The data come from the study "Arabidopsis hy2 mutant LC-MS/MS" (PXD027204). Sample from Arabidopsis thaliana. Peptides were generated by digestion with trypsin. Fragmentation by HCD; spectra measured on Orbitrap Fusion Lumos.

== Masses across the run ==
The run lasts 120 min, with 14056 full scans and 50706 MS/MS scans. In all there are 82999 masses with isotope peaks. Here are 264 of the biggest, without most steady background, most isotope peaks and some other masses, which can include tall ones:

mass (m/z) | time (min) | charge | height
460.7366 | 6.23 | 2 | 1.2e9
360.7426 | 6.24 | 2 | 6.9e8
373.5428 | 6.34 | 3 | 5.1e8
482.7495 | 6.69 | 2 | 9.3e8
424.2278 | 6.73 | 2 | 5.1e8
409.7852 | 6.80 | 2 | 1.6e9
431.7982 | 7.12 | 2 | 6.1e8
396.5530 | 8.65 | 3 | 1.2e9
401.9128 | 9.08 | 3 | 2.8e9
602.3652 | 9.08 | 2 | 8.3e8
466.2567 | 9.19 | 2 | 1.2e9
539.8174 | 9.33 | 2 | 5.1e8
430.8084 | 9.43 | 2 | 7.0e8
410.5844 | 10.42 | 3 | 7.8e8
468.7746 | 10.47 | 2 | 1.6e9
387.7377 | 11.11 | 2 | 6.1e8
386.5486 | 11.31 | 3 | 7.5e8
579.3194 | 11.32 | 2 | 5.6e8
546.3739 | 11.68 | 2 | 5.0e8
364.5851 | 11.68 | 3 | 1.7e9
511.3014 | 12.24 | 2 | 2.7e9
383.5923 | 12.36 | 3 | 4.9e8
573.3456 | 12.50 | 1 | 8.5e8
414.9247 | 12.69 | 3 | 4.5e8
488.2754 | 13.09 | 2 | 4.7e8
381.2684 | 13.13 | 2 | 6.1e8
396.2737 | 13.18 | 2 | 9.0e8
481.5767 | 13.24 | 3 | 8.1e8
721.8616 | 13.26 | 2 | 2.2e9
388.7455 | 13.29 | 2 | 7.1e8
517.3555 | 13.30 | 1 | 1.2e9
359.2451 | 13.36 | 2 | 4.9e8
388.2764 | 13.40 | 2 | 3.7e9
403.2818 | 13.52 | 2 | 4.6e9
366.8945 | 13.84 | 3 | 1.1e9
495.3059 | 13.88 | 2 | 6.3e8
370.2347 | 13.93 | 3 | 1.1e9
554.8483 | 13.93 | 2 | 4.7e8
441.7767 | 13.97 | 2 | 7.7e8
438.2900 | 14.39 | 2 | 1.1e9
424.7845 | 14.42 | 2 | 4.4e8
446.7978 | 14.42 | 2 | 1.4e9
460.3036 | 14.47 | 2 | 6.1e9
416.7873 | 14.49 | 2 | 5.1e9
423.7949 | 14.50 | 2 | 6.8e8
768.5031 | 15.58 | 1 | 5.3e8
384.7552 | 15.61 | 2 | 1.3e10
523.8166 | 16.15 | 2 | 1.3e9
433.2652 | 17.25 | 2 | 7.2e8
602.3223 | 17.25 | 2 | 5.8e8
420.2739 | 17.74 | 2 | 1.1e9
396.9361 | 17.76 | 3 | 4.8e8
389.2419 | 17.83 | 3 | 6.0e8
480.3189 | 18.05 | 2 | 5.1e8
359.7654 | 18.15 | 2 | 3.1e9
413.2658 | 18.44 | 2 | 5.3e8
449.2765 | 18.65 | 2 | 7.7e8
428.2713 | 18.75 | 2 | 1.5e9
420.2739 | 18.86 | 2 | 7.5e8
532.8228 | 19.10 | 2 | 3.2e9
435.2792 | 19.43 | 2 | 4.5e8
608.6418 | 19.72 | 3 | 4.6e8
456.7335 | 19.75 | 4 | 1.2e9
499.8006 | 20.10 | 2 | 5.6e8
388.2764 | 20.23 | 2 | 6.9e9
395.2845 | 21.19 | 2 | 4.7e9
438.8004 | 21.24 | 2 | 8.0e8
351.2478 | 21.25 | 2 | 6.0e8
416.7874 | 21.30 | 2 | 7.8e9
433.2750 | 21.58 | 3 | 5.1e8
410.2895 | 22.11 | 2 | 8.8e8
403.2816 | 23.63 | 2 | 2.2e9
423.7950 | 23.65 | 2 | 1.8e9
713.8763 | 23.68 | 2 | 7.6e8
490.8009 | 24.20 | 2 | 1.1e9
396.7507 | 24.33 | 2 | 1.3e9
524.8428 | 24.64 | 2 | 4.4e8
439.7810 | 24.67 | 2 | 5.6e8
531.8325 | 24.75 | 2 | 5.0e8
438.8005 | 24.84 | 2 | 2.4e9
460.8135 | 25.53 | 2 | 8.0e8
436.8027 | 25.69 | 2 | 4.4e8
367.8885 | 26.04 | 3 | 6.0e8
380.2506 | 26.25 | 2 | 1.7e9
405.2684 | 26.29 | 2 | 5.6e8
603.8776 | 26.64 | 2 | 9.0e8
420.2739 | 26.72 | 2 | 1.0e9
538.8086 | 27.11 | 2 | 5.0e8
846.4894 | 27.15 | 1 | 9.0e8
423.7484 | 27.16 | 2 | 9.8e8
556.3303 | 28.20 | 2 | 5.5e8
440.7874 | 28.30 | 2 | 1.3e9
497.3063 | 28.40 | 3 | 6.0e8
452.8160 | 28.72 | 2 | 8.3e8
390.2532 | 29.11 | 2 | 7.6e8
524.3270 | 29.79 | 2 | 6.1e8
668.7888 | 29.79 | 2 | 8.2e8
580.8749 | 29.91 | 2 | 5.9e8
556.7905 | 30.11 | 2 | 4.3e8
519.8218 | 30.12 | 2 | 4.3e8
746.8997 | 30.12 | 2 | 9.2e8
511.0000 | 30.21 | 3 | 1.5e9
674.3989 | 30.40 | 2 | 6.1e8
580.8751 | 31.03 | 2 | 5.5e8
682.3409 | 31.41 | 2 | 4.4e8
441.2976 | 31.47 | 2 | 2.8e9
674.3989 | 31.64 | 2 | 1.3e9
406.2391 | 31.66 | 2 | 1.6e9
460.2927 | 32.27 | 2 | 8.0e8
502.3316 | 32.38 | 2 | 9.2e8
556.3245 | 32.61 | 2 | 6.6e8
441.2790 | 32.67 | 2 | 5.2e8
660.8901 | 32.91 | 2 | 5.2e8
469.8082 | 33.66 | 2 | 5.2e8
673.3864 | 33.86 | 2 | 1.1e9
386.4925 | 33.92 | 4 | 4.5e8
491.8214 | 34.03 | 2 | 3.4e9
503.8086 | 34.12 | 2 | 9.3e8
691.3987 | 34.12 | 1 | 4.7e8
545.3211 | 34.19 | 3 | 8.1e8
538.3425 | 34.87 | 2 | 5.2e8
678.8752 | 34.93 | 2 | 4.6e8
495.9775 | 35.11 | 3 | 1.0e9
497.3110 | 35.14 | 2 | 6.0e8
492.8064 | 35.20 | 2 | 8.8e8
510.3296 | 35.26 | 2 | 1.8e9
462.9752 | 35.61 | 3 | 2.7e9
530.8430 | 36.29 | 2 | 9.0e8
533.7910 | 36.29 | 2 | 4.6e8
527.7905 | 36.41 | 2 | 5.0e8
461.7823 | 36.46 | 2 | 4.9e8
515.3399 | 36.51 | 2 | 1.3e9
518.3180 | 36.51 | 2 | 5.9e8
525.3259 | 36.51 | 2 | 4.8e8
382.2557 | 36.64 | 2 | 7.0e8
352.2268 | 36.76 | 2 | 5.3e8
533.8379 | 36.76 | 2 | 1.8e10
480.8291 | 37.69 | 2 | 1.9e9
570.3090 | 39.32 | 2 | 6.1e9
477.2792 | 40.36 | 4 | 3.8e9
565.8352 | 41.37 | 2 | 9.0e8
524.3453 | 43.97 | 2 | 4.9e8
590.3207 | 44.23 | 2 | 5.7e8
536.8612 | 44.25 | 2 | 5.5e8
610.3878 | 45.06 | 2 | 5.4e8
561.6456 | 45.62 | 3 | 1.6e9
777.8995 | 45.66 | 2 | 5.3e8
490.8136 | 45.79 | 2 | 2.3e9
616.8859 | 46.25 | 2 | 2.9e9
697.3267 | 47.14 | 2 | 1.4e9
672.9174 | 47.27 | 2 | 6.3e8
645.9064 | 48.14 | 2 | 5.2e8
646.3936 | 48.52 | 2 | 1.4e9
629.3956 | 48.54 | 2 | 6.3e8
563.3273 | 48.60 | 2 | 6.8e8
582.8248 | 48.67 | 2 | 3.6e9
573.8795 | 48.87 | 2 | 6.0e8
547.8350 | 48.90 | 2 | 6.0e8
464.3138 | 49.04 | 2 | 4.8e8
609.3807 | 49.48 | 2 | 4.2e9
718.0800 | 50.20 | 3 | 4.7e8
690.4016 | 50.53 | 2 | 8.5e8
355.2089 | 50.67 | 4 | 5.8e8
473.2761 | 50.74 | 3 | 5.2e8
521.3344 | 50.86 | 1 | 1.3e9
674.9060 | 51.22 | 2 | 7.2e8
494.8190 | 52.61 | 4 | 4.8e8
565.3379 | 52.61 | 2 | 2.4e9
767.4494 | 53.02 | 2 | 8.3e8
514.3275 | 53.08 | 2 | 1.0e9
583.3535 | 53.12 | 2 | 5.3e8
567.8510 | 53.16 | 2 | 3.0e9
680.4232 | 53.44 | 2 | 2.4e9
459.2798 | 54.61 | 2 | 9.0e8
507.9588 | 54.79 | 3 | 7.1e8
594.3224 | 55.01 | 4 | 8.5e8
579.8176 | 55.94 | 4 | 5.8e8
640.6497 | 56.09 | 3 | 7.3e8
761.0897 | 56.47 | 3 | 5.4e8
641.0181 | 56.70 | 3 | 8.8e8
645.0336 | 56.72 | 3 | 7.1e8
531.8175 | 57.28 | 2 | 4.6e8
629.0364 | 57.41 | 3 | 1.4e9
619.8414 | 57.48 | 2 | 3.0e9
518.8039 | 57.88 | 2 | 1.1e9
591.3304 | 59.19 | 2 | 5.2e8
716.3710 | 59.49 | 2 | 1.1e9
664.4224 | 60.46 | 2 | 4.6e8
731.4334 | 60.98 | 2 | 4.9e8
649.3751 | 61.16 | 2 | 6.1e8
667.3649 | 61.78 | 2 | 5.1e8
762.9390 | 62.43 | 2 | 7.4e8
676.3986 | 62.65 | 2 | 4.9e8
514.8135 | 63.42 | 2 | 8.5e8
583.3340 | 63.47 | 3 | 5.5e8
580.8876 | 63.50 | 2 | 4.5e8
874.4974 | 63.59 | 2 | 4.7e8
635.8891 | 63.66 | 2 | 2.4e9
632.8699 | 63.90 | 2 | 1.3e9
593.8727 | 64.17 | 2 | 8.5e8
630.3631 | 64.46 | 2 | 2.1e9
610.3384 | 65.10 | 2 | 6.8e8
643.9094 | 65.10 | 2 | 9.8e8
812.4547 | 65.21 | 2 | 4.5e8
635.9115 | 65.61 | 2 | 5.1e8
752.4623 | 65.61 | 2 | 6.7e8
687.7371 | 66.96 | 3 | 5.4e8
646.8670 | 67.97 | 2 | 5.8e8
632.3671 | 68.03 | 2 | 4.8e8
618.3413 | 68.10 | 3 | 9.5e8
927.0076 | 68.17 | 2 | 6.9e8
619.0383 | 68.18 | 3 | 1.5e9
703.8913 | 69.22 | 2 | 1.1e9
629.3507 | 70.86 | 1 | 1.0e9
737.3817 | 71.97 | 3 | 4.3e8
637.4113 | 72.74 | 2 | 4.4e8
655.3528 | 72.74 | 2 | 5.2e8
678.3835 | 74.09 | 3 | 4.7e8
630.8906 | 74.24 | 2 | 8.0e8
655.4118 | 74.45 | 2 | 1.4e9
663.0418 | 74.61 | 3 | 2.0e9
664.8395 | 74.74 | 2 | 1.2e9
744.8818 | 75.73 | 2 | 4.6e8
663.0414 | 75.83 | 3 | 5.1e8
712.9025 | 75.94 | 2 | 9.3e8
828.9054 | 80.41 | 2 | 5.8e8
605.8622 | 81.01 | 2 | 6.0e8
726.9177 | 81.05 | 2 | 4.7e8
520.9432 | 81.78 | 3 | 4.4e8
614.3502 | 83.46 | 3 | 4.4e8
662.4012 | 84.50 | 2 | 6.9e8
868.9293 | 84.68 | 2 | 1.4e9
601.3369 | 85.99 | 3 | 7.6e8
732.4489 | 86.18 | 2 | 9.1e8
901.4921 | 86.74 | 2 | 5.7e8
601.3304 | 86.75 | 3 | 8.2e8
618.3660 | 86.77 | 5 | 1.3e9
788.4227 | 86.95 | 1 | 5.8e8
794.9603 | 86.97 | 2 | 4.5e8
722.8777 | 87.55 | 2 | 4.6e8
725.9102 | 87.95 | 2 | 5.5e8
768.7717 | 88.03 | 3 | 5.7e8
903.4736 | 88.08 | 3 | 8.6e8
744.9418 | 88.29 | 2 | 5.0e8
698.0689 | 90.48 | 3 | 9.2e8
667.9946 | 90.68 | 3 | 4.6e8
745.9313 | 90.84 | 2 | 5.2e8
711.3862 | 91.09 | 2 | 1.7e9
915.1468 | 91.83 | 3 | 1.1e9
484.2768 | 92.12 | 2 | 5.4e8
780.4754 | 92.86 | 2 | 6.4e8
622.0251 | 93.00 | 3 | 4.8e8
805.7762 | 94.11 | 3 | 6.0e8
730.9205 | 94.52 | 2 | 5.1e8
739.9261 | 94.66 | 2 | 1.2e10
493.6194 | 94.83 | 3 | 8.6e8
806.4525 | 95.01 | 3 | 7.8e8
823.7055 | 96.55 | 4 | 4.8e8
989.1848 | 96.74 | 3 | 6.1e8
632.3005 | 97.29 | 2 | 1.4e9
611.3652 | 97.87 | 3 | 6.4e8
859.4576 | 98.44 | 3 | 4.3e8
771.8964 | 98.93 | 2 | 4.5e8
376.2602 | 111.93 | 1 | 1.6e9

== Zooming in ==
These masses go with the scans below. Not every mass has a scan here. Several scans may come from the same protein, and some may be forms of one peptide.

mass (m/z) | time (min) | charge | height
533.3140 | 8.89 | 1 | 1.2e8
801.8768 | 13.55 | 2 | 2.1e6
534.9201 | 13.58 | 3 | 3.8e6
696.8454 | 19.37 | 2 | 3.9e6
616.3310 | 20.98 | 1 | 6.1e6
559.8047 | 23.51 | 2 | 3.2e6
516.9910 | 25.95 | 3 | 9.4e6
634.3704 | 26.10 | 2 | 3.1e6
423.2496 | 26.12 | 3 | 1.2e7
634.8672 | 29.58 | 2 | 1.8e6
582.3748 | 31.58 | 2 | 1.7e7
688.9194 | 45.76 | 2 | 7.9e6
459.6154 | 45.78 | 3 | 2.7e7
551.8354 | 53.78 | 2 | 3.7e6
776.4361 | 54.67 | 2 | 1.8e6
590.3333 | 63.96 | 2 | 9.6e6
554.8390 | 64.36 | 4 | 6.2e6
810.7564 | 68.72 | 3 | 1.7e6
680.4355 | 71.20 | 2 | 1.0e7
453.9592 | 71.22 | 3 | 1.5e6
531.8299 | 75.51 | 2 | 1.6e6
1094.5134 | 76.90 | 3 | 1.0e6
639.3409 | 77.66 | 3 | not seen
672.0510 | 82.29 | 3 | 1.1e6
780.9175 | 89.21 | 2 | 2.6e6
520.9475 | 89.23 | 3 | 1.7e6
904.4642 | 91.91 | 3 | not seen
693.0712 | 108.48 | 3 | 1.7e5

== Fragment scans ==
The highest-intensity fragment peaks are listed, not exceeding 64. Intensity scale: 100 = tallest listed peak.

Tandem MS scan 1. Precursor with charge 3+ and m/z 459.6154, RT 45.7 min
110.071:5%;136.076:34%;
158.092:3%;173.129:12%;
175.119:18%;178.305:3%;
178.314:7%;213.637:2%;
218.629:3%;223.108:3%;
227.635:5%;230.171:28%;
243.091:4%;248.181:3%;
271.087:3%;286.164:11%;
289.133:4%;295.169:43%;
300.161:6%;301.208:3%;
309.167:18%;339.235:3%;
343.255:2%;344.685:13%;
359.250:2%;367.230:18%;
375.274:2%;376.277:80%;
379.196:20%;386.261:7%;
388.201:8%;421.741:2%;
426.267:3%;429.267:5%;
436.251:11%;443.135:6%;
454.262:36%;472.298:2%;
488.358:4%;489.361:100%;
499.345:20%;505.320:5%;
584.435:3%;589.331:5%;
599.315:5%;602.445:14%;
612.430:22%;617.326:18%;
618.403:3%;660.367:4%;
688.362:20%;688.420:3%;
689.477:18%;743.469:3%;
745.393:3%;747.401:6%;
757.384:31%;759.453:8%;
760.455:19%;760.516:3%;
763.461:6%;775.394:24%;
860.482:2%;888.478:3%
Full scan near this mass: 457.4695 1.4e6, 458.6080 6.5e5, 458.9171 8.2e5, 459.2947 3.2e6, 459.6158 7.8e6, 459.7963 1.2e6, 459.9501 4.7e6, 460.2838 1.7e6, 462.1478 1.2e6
Plausible peptides:
1. (tmt)-HSYASILK(tmt) (prob. 0.99)
Source protein: Nuclear transport factor 2 (NTF2, Q9FME2)
Assignments: 376.28 is y1; 489.36 is y2; 602.45 is y3; 689.48 is y4; 760.52 is y5; 367.23 is b1; 454.26 is b2; 227.64 is b2++; 617.33 is b3; 309.17 is b3++; 688.36 is b4; 344.69 is b4++; 775.39 is b5; 388.20 is b5++; 888.48 is b6; 359.25 is y1-NH3; 584.44 is y3-H2O; 436.25 is b2-H2O; 218.63 is b2-H2O++; 599.32 is b3-H2O; 300.16 is b3-H2O++; 757.38 is b5-H2O; 379.20 is b5-H2O++; 339.24 is a1; 426.27 is a2; 589.33 is a3; 660.37 is a4; 747.40 is a5; 860.48 is a6; 110.07 is immonium H; 136.08 is immonium Y; 230.17 is whole tag

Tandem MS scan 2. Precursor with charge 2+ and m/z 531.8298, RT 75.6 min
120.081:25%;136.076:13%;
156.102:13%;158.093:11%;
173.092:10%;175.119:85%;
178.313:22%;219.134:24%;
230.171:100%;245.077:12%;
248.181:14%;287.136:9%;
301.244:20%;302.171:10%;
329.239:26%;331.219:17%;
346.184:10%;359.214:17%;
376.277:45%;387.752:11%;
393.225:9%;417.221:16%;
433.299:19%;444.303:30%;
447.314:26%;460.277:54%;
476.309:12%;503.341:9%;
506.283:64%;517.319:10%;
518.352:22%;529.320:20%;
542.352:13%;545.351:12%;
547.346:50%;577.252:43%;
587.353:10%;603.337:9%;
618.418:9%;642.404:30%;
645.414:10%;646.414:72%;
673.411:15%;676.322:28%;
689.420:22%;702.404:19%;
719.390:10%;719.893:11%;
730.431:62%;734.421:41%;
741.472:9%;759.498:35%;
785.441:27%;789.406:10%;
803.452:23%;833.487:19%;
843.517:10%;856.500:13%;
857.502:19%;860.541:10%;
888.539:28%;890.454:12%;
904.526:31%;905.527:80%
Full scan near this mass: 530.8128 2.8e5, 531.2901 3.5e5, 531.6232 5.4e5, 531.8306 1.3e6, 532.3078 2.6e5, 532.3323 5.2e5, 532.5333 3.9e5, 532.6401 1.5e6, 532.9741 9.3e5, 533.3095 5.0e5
Plausible peptides:
1. (tmt)-VFAVLER (prob. 0.80)
Source protein: PAP/OAS1 substrate-binding domain superfamily (AN1_LOCUS15522, A0A654FEX3), if the peptide is right
Assignments: 175.12 is y1; 587.35 is y5; 734.42 is y6; 329.24 is b1; 476.31 is b2; 547.35 is b3; 646.41 is b4; 759.50 is b5; 888.54 is b6; 158.09 is y1-NH3; 287.14 is y2-NH3; 301.24 is a1; 618.42 is a4; 860.54 is a6; 120.08 is immonium F; 230.17 is whole tag

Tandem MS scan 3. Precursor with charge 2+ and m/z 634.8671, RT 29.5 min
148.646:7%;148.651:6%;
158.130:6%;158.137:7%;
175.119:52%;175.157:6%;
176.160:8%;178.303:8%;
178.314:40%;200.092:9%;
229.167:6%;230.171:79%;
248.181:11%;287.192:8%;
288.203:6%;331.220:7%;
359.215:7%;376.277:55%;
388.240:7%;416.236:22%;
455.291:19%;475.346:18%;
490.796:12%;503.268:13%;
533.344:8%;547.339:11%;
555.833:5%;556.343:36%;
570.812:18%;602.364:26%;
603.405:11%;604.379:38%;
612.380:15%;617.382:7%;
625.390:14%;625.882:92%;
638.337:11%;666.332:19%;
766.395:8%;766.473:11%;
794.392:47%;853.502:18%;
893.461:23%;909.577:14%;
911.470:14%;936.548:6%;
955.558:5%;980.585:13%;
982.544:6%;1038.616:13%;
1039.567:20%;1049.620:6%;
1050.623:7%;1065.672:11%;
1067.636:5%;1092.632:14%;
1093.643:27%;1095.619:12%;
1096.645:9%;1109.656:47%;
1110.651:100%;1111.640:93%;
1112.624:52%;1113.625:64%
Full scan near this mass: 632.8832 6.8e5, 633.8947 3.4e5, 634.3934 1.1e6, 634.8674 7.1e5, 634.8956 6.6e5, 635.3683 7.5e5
Plausible peptides:
1. (tmt)-GESYQVK(tmt) (prob. 0.99)
Source protein: hypothetical protein (AT9943_LOCUS13397, A0A7G2EWN5)
Assignments: 376.28 is y1; 475.35 is y2; 603.41 is y3; 766.47 is y4; 853.50 is y5; 982.54 is y6; 287.19 is b1; 416.24 is b2; 503.27 is b3; 666.33 is b4; 794.39 is b5; 893.46 is b6; 388.24 is a2; 638.34 is a4; 766.40 is a5; 230.17 is whole tag

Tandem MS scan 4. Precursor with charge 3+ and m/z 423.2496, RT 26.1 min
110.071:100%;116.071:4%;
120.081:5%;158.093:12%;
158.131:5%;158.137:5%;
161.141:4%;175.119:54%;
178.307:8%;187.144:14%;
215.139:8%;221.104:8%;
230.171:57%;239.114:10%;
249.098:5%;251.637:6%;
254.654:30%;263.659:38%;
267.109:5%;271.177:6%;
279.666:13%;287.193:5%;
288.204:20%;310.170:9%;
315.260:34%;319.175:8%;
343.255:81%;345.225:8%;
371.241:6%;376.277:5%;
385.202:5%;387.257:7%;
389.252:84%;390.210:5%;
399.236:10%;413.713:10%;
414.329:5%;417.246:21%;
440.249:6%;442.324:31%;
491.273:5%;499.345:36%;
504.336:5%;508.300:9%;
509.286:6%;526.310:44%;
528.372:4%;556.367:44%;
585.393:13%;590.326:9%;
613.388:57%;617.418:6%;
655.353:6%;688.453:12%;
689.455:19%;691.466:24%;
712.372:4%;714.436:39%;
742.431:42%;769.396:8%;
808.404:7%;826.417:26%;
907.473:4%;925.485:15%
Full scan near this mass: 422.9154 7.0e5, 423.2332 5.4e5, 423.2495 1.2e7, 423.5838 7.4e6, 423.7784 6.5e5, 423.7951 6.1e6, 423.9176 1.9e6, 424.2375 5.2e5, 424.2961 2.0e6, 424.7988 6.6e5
Plausible peptides:
1. (tmt)-IVGGGEHTLR (prob. 0.99)
Source protein: AP-4 complex subunit mu (AP4M, Q9SB50)
Assignments: 175.12 is y1; 288.20 is y2; 389.25 is y3; 526.31 is y4; 263.66 is y4++; 655.35 is y5; 712.37 is y6; 769.40 is y7; 385.20 is y7++; 826.42 is y8; 413.71 is y8++; 925.49 is y9; 343.26 is b1; 442.32 is b2; 499.35 is b3; 556.37 is b4; 613.39 is b5; 742.43 is b6; 440.25 is b7++; 158.09 is y1-NH3; 271.18 is y2-NH3; 371.24 is y3-H2O; 508.30 is y4-H2O; 509.29 is y4-NH3; 254.65 is y4-H2O++; 319.18 is y5-H2O++; 808.40 is y8-H2O; 907.47 is y9-H2O; 315.26 is a1; 414.33 is a2; 528.37 is a4; 585.39 is a5; 714.44 is a6; 417.25 is p-H2O+++; 187.14 is int. TL-CO; 215.14 is int. TL; 221.10 is int. HT-H2O; 239.11 is int. HT; 249.10 is int. EH-H2O; 267.11 is int. EH; 110.07 is immonium H; 230.17 is whole tag

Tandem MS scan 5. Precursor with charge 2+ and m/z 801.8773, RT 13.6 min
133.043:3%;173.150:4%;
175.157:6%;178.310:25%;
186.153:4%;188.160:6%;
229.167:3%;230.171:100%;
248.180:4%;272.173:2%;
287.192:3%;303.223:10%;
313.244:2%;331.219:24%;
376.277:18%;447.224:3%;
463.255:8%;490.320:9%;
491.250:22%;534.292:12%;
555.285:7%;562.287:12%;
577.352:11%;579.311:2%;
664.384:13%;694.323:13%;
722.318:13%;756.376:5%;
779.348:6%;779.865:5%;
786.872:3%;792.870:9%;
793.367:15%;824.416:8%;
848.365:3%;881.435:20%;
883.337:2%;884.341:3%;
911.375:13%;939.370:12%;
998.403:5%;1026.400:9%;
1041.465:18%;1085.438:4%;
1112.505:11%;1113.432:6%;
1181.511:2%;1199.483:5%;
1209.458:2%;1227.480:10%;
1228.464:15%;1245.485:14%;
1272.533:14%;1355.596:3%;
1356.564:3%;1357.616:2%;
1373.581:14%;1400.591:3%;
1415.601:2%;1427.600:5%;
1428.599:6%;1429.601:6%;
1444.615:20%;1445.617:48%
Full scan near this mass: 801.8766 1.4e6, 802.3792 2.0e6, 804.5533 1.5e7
Plausible peptides:
1. (tmt)-TC(cam)AC(cam)GC(cam)SSNK(tmt) (prob. 0.99)
Source protein: COBRA-like protein 7 (COBL7, Q8GZ17)
Assignments: 376.28 is y1; 490.32 is y2; 577.35 is y3; 664.38 is y4; 824.42 is y5; 881.44 is y6; 1041.47 is y7; 1112.51 is y8; 1272.53 is y9; 331.22 is b1; 491.25 is b2; 562.29 is b3; 722.32 is b4; 939.37 is b6; 1026.40 is b7; 1113.43 is b8; 1227.48 is b9; 1209.46 is b9-H2O; 303.22 is a1; 463.26 is a2; 534.29 is a3; 694.32 is a4; 911.38 is a6; 998.40 is a7; 1085.44 is a8; 1199.48 is a9; 792.87 is p-H2O++; 793.37 is p-NH3++; 133.04 is immonium C(cam); 230.17 is whole tag

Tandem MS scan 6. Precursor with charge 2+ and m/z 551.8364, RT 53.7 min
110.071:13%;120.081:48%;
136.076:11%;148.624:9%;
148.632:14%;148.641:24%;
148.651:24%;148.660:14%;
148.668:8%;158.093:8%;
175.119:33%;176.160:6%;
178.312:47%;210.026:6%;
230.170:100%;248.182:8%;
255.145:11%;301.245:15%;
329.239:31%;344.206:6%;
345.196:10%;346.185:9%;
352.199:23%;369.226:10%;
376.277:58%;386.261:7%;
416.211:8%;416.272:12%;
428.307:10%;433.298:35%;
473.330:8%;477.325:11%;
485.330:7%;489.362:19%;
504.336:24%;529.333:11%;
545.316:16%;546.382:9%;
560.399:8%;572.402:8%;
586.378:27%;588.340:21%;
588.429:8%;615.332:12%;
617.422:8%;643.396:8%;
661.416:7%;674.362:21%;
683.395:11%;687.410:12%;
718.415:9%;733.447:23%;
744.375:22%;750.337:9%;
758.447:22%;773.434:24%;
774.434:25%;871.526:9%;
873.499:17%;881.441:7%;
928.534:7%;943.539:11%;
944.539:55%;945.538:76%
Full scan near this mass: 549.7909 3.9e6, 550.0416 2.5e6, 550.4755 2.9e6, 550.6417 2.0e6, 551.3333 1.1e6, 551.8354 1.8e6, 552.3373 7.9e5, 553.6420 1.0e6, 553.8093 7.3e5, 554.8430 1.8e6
Plausible peptides:
1. (tmt)-VMQVALGR (prob. 0.95)
Source protein: Ribosome assembly factor mrt4 (RDP1, Q94AK8)
Assignments: 175.12 is y1; 643.40 is y6; 774.43 is y7; 329.24 is b1; 588.34 is b3; 687.41 is b4; 758.45 is b5; 871.53 is b6; 158.09 is y1-NH3; 301.25 is a1; 230.17 is whole tag
Looks chimeric with: (tmt)-VVGTFPPR (2+), giving 369.23 is y3; 428.31 is b2; 485.33 is b3; 586.38 is b4; 674.36 is y6; 733.45 is b5; 773.43 is y7

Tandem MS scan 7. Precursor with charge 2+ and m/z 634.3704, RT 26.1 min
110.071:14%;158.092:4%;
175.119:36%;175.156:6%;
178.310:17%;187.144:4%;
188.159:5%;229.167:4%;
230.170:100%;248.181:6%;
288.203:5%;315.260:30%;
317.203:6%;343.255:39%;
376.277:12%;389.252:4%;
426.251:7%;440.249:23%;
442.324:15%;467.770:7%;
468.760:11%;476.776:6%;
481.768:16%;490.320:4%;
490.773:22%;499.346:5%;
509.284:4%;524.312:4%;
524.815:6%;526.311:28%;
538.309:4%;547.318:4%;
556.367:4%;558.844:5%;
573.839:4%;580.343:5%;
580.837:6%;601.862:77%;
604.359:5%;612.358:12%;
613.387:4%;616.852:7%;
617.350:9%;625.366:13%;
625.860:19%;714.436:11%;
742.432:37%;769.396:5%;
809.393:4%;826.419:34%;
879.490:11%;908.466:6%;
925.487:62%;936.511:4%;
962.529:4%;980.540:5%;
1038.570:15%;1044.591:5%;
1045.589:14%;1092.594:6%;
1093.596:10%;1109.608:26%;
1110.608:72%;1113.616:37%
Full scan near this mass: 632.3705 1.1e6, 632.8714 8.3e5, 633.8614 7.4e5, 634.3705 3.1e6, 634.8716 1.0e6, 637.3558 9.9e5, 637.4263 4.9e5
The same neutral mass as scan 4, in a different charge state and at about the same time. Recurring here: that scan's b7++, y1, y2, y3, y4, y7, y8 and y9.
Plausible peptides:
1. (tmt)-IVGGGEHTLR (prob. 0.99)
Source protein: AP-4 complex subunit mu (AP4M, Q9SB50)
Assignments: 175.12 is y1; 288.20 is y2; 389.25 is y3; 526.31 is y4; 769.40 is y7; 826.42 is y8; 925.49 is y9; 343.26 is b1; 442.32 is b2; 499.35 is b3; 556.37 is b4; 613.39 is b5; 742.43 is b6; 879.49 is b7; 440.25 is b7++; 980.54 is b8; 490.77 is b8++; 547.32 is b9++; 158.09 is y1-NH3; 509.28 is y4-NH3; 809.39 is y8-NH3; 908.47 is y9-NH3; 962.53 is b8-H2O; 481.77 is b8-H2O++; 538.31 is b9-H2O++; 315.26 is a1; 714.44 is a6; 625.37 is p-H2O++; 625.86 is p-NH3++; 110.07 is immonium H; 230.17 is whole tag

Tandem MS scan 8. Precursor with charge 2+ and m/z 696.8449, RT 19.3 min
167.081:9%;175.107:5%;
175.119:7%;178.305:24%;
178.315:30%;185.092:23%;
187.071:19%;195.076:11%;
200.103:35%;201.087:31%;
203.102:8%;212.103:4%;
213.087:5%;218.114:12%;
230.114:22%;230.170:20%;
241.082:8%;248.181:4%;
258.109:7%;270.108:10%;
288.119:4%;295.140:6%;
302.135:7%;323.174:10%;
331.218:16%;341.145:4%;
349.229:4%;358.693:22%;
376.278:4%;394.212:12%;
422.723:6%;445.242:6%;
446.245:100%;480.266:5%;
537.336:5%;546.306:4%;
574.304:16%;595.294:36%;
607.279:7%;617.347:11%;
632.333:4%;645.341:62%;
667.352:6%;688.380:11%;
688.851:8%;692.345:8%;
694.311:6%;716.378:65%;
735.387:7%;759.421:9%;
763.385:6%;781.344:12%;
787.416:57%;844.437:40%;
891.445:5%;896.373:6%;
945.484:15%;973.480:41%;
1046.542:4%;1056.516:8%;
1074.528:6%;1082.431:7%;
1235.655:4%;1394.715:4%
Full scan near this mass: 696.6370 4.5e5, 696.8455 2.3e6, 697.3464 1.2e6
Plausible peptides:
1. (tmt)-TN(deam)GAAAAGETTQA (prob. 0.99)
Source protein: Iron-sulfur cluster assembly protein 1 (ISU1, O49627)
Assignments: 218.11 is y2; 331.22 is b1; 446.25 is b2; 574.30 is b4; 645.34 is b5; 716.38 is b6; 787.42 is b7; 844.44 is b8; 973.48 is b9; 1074.53 is b10; 200.10 is y2-H2O; 201.09 is y2-NH3; 302.14 is y3-NH3; 1056.52 is b10-H2O; 546.31 is a4; 617.35 is a5; 688.38 is a6; 759.42 is a7; 945.48 is a9; 175.11 is int. TT-CO; 185.09 is int. TT-H2O; 187.07 is int. GE; 203.10 is int. TT; 212.10 is int. TQ-H2O; 230.11 is int. TQ; 258.11 is int. AGE; 270.11 is int. GET-H2O; 288.12 is int. GET; 230.17 is whole tag

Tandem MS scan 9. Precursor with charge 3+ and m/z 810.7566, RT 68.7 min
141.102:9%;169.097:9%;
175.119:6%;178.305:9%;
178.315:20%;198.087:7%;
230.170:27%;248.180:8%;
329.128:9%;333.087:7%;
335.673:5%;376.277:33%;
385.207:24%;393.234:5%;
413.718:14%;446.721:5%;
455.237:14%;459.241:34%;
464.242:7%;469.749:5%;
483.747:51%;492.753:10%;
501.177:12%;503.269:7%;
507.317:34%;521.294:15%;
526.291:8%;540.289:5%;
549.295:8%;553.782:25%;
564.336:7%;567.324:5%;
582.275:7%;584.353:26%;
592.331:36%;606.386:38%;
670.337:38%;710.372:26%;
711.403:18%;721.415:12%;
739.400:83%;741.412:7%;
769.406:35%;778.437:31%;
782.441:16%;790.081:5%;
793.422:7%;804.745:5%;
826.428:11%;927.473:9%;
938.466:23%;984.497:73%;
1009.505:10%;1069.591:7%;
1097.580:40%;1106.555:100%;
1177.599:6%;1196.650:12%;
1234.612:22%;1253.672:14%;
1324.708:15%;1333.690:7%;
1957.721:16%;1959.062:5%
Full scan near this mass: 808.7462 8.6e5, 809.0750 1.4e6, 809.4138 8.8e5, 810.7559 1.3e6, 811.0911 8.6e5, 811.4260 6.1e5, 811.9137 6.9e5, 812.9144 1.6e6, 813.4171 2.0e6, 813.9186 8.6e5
Plausible peptides:
1. (tmt)-NDPNVGTGLVGAPAC(cam)GDVMK(tmt) (prob. 0.99)
Source protein: Iron-sulfur cluster assembly protein 1 (ISU1, O49627)
Assignments: 376.28 is y1; 507.32 is y2; 606.39 is y3; 721.42 is y4; 778.44 is y5; 938.47 is y6; 1009.51 is y7; 1106.56 is y8; 553.78 is y8++; 1177.60 is y9; 1234.61 is y10; 1333.69 is y11; 459.24 is b2; 670.34 is b4; 769.41 is b5; 826.43 is b6; 927.47 is b7; 984.50 is b8; 1097.58 is b9; 1196.65 is b10; 1253.67 is b11; 1324.71 is b12; 741.41 is a5; 1069.59 is a9; 141.10 is int. AP-CO; 169.10 is int. AP; 329.13 is int. PAC(cam); 333.09 is int. C(cam)GD; 501.18 is int. PAC(cam)GD; 230.17 is whole tag

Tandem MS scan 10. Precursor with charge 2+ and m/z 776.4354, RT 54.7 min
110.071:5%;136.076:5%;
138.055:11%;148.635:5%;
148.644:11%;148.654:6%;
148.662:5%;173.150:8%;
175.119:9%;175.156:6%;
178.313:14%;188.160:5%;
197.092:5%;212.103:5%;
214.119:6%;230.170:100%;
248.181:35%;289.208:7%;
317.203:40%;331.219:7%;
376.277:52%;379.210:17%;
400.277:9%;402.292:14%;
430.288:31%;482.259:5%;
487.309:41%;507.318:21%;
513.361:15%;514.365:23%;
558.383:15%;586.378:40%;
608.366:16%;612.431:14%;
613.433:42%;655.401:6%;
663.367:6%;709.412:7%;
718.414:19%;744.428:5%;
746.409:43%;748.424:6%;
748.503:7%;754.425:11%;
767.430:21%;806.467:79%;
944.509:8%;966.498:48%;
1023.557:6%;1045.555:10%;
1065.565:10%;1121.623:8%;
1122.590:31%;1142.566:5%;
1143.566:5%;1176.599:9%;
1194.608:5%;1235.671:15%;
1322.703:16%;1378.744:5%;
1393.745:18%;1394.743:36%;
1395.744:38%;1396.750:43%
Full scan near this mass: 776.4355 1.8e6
Plausible peptides:
1. (tmt)-SLGVC(cam)PTTMK(tmt) (prob. 0.99)
Source protein: Protein NLP6 (NLP6, Q8RWY4) (or a close relative)
Assignments: 376.28 is y1; 507.32 is y2; 608.37 is y3; 709.41 is y4; 806.47 is y5; 966.50 is y6; 1065.57 is y7; 1122.59 is y8; 1235.67 is y9; 317.20 is b1; 430.29 is b2; 487.31 is b3; 586.38 is b4; 746.41 is b5; 944.51 is b7; 1045.56 is b8; 1176.60 is b9; 289.21 is a1; 402.29 is a2; 558.38 is a4; 718.41 is a5; 767.43 is p-H2O++; 230.17 is whole tag

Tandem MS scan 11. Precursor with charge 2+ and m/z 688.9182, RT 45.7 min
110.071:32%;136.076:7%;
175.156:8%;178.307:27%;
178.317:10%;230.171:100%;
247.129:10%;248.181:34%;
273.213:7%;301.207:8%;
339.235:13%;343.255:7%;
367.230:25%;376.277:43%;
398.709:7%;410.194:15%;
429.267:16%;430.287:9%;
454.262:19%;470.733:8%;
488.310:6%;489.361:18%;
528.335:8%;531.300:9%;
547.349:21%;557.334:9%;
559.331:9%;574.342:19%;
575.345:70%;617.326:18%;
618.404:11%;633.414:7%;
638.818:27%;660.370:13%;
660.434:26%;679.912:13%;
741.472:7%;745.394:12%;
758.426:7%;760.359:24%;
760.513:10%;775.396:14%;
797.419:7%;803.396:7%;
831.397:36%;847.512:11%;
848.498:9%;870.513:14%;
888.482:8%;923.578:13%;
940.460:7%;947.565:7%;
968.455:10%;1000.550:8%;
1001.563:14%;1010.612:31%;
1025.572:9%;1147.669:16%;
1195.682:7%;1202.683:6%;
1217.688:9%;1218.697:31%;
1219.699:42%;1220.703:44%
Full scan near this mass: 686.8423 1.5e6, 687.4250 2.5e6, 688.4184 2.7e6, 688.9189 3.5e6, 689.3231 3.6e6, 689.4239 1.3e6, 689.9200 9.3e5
The same neutral mass as scan 1, in a different charge state and at about the same time. Shared peaks include scan 1's b1, b2, b3, b5, b6, y1, y2 and y5.
Plausible peptides:
1. (tmt)-HSYASILK(tmt) (prob. 0.99)
Source protein: Nuclear transport factor 2 (NTF2, Q9FME2)
Assignments: 376.28 is y1; 489.36 is y2; 760.51 is y5; 923.58 is y6; 1010.61 is y7; 367.23 is b1; 454.26 is b2; 617.33 is b3; 775.40 is b5; 888.48 is b6; 1001.56 is b7; 339.24 is a1; 679.91 is p-H2O++; 110.07 is immonium H; 136.08 is immonium Y; 230.17 is whole tag
Looks chimeric with: (tmt)-AQVTELEK(tmt) (2+), giving 429.27 is b2; 528.34 is b3; 618.40 is y3; 758.43 is b5; 848.50 is y5; 947.57 is y6; 1000.55 is b7

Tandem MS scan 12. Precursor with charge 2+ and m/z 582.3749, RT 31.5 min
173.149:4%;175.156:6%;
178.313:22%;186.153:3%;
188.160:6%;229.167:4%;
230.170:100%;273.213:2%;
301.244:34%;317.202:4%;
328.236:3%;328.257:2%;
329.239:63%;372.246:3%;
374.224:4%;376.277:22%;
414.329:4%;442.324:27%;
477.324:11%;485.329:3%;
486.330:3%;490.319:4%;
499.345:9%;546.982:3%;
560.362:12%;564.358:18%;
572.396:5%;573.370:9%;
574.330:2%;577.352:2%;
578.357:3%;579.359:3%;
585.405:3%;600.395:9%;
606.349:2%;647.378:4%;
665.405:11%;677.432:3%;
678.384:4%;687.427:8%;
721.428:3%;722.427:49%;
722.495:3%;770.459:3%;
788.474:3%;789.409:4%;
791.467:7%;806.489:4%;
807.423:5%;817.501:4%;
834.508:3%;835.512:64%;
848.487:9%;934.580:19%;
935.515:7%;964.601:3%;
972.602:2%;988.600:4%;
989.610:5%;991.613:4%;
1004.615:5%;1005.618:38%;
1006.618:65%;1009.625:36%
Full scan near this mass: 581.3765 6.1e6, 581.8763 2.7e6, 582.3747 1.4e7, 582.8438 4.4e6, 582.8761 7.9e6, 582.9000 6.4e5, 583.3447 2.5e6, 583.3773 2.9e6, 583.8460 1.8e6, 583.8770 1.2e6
Plausible peptides: unknown

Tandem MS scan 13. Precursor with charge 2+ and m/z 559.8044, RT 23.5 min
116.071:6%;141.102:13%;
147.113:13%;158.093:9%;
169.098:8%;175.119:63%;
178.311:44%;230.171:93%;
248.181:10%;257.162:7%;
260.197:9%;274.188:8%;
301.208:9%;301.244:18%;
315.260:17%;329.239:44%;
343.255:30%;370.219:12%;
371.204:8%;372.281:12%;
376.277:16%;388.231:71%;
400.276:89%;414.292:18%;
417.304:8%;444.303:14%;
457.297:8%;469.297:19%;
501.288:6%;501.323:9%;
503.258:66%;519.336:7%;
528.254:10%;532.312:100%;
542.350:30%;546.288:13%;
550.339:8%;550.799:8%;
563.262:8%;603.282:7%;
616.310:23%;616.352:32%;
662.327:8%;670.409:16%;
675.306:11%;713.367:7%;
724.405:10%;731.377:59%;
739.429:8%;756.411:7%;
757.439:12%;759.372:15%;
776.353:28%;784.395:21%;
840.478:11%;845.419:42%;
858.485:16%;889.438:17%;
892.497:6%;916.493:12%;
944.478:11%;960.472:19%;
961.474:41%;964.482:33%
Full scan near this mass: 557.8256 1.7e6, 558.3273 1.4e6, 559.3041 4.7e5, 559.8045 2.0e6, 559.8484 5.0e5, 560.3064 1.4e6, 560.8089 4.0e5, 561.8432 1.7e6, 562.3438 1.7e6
Plausible peptides:
1. (tmt)-LTGN(deam)DNVR (prob. 0.99)
Source protein: Nuclear transport factor 2 (NTF2, Q9FME2)
Assignments: 175.12 is y1; 274.19 is y2; 388.23 is y3; 503.26 is y4; 675.31 is y6; 776.35 is y7; 343.26 is b1; 444.30 is b2; 501.32 is b3; 616.35 is b4; 731.38 is b5; 845.42 is b6; 158.09 is y1-NH3; 257.16 is y2-NH3; 370.22 is y3-H2O; 371.20 is y3-NH3; 713.37 is b5-H2O; 315.26 is a1; 550.80 is p-H2O++; 230.17 is whole tag

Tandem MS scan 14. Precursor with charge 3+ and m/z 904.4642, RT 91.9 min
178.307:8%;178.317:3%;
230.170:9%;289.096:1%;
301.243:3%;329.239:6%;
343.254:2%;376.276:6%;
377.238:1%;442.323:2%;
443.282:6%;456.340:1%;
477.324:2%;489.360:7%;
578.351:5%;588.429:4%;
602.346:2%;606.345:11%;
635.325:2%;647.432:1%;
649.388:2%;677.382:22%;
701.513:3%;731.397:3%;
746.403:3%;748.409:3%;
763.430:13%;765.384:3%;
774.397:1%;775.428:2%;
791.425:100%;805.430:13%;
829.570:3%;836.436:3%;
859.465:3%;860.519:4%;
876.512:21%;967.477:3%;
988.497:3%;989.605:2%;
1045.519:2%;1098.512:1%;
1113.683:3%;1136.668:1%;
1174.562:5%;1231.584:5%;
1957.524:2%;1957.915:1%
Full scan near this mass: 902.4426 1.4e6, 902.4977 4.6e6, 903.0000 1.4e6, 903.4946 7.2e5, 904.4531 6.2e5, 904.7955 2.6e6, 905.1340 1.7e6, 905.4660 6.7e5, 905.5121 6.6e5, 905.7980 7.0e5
Plausible peptides:
1. (tmt)-IVC(cam)EQEGEGPC(cam)SFC(cam)GALVLK(tmt) (prob. 0.99)
Source protein: Transcription regulator/ zinc ion binding protein (F1P2.160, Q9SN77)
Assignments: 376.28 is y1; 489.36 is y2; 588.43 is y3; 701.51 is y4; 829.57 is y6; 989.61 is y7; 1136.67 is y8; 343.25 is b1; 442.32 is b2; 731.40 is b4; 988.50 is b6; 1045.52 is b7; 1174.56 is b8; 1231.58 is b9; 230.17 is whole tag

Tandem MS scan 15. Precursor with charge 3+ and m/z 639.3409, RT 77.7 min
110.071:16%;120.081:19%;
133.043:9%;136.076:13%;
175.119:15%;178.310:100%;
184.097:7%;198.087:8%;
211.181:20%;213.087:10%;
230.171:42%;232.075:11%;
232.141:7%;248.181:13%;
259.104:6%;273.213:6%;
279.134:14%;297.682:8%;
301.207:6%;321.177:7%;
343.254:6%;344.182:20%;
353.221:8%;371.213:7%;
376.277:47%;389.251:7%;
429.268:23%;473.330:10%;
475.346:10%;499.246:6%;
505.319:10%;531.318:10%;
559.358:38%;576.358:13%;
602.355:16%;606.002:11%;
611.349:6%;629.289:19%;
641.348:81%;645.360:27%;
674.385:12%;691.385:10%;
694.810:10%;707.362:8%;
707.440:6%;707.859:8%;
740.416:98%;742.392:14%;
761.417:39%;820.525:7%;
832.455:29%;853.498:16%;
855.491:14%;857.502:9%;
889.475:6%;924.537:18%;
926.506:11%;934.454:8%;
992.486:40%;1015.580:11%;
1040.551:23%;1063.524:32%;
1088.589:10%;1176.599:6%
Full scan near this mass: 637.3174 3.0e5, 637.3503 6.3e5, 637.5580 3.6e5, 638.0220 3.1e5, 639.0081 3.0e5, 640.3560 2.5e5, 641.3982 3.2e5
Plausible peptides:
1. (tmt)-AQPDVIAC(cam)ASDGILTR (prob. 0.99)
Source protein: peroxidase (AT9943_LOCUS19928, A0A7G2FAV7)
Assignments: 175.12 is y1; 389.25 is y3; 559.36 is y5; 674.39 is y6; 761.42 is y7; 832.46 is y8; 992.49 is y9; 1063.52 is y10; 1176.60 is y11; 301.21 is b1; 429.27 is b2; 641.35 is b4; 740.42 is b5; 853.50 is b6; 924.54 is b7; 273.21 is a1; 213.09 is int. PD; 232.08 is int. AC(cam); 133.04 is immonium C(cam); 230.17 is whole tag

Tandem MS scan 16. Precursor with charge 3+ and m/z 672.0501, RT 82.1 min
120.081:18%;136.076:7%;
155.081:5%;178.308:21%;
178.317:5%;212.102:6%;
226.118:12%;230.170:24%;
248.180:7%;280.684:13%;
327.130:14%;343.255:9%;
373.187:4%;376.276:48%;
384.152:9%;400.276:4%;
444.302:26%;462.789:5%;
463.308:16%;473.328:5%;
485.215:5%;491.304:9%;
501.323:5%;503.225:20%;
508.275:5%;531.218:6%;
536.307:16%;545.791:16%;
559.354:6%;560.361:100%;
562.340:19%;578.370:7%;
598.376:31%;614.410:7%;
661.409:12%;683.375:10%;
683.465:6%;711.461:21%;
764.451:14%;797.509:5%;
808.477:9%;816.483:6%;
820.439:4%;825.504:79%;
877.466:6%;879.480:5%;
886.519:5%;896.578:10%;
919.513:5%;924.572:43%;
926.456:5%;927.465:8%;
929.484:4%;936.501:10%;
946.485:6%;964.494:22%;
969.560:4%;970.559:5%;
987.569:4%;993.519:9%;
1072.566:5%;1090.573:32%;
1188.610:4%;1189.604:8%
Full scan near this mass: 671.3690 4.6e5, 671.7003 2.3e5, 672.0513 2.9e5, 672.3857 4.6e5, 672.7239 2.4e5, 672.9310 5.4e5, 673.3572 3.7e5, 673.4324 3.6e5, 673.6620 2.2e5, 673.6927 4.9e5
Plausible peptides:
1. (tmt)-LTPGINVPGGDGFPSK(tmt) (prob. 0.99)
Source protein: COBRA-like protein 7 (COBL7, Q8GZ17)
Assignments: 376.28 is y1; 463.31 is y2; 560.36 is y3; 280.68 is y3++; 764.45 is y5; 879.48 is y6; 936.50 is y7; 993.52 is y8; 1090.57 is y9; 545.79 is y9++; 343.26 is b1; 444.30 is b2; 598.38 is b4; 711.46 is b5; 825.50 is b6; 924.57 is b7; 1072.57 is y9-H2O; 808.48 is b6-NH3; 683.47 is a5; 797.51 is a6; 896.58 is a7; 155.08 is int. PG; 212.10 is int. PGG; 327.13 is int. PGGD; 384.15 is int. PGGDG; 531.22 is int. PGGDGF; 120.08 is immonium F; 230.17 is whole tag

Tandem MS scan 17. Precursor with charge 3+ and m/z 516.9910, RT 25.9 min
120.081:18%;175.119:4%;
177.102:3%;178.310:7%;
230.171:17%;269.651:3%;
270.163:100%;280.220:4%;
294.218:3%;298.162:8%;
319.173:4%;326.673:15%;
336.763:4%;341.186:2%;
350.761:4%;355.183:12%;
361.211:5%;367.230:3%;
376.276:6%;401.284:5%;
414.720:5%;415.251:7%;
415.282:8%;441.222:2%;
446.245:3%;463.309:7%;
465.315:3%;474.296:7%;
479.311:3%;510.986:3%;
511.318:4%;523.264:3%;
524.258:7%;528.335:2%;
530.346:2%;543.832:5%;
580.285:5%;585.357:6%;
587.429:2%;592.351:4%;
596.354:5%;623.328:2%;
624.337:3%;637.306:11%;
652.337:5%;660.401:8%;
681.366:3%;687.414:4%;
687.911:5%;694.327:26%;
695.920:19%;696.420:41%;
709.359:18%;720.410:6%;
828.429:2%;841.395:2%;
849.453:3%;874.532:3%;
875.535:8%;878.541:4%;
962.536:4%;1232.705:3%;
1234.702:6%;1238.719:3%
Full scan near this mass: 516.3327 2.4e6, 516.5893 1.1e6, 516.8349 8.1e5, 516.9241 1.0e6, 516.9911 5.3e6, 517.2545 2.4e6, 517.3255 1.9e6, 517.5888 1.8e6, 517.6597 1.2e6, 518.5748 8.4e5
Plausible peptides:
1. (tmt)-K(tmt)LEQESK(tmt) (prob. 0.90)
Source protein: Vacuolar protein-sorting-associated protein 11 homolog (VPS11, Q9SJ40)
Assignments: 376.28 is y1; 463.31 is y2; 592.35 is y3; 720.41 is y4; 849.45 is y5; 962.54 is y6; 587.43 is b1; 294.22 is b1++; 350.76 is b2++; 415.28 is b3++; 479.31 is b4++; 543.83 is b5++; 510.99 is p-H2O+++; 511.32 is p-NH3+++; 230.17 is whole tag

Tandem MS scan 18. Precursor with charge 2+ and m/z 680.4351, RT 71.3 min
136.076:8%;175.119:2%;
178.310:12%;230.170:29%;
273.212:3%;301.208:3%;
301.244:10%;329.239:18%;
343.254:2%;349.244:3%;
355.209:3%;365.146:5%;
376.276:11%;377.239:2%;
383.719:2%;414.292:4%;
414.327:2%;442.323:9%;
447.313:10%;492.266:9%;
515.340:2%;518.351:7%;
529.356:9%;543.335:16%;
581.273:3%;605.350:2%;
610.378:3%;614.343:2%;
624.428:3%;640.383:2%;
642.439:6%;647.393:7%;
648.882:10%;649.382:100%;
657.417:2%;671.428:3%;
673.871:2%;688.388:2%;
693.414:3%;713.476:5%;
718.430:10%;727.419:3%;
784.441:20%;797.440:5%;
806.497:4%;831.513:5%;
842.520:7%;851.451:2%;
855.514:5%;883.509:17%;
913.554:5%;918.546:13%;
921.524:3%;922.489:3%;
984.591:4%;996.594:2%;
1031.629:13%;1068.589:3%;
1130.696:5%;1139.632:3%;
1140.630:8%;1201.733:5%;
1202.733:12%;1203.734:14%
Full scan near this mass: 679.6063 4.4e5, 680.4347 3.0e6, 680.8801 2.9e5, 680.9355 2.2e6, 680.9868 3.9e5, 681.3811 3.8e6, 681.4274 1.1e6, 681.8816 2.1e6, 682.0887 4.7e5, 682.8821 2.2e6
Plausible peptides:
1. (tmt)-VISLAEAAK(tmt) (prob. 0.99)
Source protein: Transcription regulator/ zinc ion binding protein (F1P2.160, Q9SN77)
Assignments: 376.28 is y1; 447.31 is y2; 518.35 is y3; 647.39 is y4; 718.43 is y5; 831.51 is y6; 918.55 is y7; 1031.63 is y8; 329.24 is b1; 442.32 is b2; 529.36 is b3; 642.44 is b4; 713.48 is b5; 842.52 is b6; 913.55 is b7; 984.59 is b8; 624.43 is b4-H2O; 301.24 is a1; 414.33 is a2; 671.43 is p-H2O++; 230.17 is whole tag

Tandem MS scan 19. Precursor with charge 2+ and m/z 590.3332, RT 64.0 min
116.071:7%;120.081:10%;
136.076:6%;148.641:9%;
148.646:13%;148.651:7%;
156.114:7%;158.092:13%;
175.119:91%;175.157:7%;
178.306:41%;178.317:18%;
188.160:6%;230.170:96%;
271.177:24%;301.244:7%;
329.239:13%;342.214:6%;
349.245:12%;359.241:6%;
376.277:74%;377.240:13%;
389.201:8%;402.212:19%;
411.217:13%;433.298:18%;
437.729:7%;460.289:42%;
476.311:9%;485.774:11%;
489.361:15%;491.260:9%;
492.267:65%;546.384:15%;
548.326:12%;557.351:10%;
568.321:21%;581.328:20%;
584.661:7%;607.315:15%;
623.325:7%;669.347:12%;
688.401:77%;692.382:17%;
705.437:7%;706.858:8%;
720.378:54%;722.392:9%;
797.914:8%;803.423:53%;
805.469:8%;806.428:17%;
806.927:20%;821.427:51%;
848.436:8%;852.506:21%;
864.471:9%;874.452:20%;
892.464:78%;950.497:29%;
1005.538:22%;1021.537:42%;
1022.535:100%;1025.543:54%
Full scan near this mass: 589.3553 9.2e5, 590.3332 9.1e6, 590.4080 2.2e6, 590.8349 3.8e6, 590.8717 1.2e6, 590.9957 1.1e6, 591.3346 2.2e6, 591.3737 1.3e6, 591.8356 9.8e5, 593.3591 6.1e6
Plausible peptides:
1. (tmt)-FDVETAIR (prob. 0.99)
Source protein: Vacuolar protein-sorting-associated protein 11 homolog (VPS11, Q9SJ40)
Assignments: 175.12 is y1; 359.24 is y3; 460.29 is y4; 688.40 is y6; 803.42 is y7; 377.24 is b1; 492.27 is b2; 720.38 is b4; 821.43 is b5; 892.46 is b6; 158.09 is y1-NH3; 271.18 is y2-NH3; 342.21 is y3-NH3; 874.45 is b6-H2O; 349.25 is a1; 692.38 is a4; 864.47 is a6; 581.33 is p-H2O++; 120.08 is immonium F; 230.17 is whole tag

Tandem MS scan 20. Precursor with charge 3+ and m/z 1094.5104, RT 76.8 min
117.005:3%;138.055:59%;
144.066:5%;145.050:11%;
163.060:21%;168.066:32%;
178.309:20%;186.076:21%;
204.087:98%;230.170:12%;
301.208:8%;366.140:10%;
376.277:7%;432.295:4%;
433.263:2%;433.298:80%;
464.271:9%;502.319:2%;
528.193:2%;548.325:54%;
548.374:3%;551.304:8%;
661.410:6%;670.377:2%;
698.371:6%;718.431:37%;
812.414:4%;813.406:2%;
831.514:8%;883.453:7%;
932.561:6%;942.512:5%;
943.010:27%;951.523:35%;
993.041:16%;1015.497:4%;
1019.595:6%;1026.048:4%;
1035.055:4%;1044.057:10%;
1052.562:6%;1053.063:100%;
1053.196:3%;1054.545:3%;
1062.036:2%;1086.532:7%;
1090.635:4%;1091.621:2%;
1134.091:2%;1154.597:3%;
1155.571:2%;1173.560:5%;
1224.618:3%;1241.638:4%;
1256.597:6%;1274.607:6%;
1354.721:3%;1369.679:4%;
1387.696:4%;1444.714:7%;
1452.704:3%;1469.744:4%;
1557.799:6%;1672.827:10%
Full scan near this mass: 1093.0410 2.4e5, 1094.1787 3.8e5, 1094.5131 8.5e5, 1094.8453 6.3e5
Plausible peptides: no peptide assigned

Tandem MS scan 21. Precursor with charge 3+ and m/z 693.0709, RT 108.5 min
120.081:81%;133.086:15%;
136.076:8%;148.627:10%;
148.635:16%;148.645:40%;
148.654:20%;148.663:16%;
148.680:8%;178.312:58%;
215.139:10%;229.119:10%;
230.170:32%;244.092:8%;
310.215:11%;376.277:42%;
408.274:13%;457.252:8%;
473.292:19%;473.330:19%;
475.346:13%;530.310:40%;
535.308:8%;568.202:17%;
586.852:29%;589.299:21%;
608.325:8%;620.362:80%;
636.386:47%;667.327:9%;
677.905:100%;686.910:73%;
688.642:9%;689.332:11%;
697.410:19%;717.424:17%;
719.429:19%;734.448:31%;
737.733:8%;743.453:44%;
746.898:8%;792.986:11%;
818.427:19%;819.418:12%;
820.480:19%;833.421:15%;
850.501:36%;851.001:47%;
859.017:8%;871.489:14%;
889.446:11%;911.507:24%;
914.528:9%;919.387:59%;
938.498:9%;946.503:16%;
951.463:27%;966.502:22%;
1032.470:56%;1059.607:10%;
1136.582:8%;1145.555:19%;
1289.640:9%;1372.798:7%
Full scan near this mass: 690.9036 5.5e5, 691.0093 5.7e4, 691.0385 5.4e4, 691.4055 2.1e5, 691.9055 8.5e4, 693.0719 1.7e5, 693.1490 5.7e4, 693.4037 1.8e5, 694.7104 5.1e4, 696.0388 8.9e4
Plausible peptides: no confident match

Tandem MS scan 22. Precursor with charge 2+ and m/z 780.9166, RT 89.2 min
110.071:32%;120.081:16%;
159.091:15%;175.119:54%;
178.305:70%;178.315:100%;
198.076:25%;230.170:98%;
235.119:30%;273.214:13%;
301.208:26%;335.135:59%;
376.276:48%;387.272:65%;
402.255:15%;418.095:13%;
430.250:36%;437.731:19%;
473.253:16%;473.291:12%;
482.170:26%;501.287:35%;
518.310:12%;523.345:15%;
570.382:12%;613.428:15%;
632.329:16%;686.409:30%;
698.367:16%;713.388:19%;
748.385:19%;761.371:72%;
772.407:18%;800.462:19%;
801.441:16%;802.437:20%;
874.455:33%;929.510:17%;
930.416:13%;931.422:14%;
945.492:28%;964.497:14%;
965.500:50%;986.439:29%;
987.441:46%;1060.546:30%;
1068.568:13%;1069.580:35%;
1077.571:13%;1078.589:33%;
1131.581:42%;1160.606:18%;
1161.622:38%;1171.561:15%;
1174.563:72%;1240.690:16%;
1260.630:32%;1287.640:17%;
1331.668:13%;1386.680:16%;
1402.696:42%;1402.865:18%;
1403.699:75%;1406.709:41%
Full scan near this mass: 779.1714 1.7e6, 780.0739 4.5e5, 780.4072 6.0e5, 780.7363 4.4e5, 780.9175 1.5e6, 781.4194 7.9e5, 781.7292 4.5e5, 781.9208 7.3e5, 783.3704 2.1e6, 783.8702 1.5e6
Plausible peptides:
1. (tmt)-AEAMELANDLVR (prob. 0.99)
Source protein: Pentatricopeptide repeat-containing protein At3g04760, chloroplastic (At3g04760, Q9SR00)
Assignments: 175.12 is y1; 387.27 is y3; 800.46 is y7; 929.51 is y8; 1060.55 is y9; 1131.58 is y10; 1260.63 is y11; 301.21 is b1; 430.25 is b2; 501.29 is b3; 632.33 is b4; 761.37 is b5; 874.46 is b6; 945.49 is b7; 1174.56 is b9; 1287.64 is b10; 273.21 is a1; 402.26 is a2; 473.29 is a3; 772.41 is p-NH3++; 230.17 is whole tag

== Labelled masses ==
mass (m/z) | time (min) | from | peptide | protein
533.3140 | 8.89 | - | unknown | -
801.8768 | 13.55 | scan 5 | (tmt)-TC(cam)AC(cam)GC(cam)SSNK(tmt) | COBL7
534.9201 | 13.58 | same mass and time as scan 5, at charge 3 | (tmt)-TC(cam)AC(cam)GC(cam)SSNK(tmt) | COBL7
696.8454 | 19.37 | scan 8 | (tmt)-TN(deam)GAAAAGETTQA | ISU1
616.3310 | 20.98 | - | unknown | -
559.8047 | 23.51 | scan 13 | (tmt)-LTGN(deam)DNVR | NTF2
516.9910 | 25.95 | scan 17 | (tmt)-K(tmt)LEQESK(tmt) | VPS11
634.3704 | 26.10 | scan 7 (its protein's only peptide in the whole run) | (tmt)-IVGGGEHTLR | AP4M (rests on one peptide)
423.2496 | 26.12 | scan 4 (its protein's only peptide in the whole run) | (tmt)-IVGGGEHTLR | AP4M (rests on one peptide)
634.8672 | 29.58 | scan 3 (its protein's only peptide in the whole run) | (tmt)-GESYQVK(tmt) | hypothetical protein (A0A7G2EWN5) (rests on one peptide)
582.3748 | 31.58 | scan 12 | unknown | -
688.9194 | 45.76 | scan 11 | (tmt)-HSYASILK(tmt) | NTF2
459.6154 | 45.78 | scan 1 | (tmt)-HSYASILK(tmt) | NTF2
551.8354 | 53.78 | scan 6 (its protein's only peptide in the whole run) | (tmt)-VMQVALGR | RDP1 (rests on one peptide)
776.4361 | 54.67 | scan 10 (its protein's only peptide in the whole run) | (tmt)-SLGVC(cam)PTTMK(tmt) | NLP6 (or a close relative) (rests on one peptide)
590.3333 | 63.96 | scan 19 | (tmt)-FDVETAIR | VPS11
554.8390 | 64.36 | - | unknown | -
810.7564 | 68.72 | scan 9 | (tmt)-NDPNVGTGLVGAPAC(cam)GDVMK(tmt) | ISU1
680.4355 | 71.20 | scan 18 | (tmt)-VISLAEAAK(tmt) | F1P2.160
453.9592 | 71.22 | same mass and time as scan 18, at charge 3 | (tmt)-VISLAEAAK(tmt) | F1P2.160
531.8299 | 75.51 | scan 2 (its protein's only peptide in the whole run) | (tmt)-VFAVLER (uncertain) | PAP/OAS1 substrate-binding domain superfamily (A0A654FEX3), if the peptide is right (rests on one peptide)
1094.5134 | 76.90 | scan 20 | unknown | -
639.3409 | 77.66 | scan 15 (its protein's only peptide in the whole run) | (tmt)-AQPDVIAC(cam)ASDGILTR | peroxidase (A0A7G2FAV7) (rests on one peptide)
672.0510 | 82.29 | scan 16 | (tmt)-LTPGINVPGGDGFPSK(tmt) | COBL7
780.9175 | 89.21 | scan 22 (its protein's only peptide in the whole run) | (tmt)-AEAMELANDLVR | At3g04760 (rests on one peptide)
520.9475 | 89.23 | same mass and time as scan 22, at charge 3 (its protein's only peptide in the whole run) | (tmt)-AEAMELANDLVR | At3g04760 (rests on one peptide)
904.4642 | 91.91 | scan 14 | (tmt)-IVC(cam)EQEGEGPC(cam)SFC(cam)GALVLK(tmt) | F1P2.160
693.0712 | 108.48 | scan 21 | unknown | -

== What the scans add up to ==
- Scans 1, 11 and 13: 2 peptides of Nuclear transport factor 2 (NTF2, Q9FME2). These scans cover residues 99-106 and 228-235 of its 460 residues.
- Scans 5 and 16: 2 peptides of COBRA-like protein 7 (COBL7, Q8GZ17). These scans cover residues 438-447 and 604-619 of its 661 residues.
- Scans 8 and 9: 2 peptides of Iron-sulfur cluster assembly protein 1 (ISU1, O49627). These scans cover residues 49-68 and 155-167 of its 167 residues.
- Scans 14 and 18: 2 peptides of Transcription regulator/ zinc ion binding protein (F1P2.160, Q9SN77). These scans cover residues 141-149 and 179-198 of its 408 residues.
- Scans 17 and 19: 2 peptides of Vacuolar protein-sorting-associated protein 11 homolog (VPS11, Q9SJ40). These scans cover residues 459-466 and 798-804 of its 932 residues.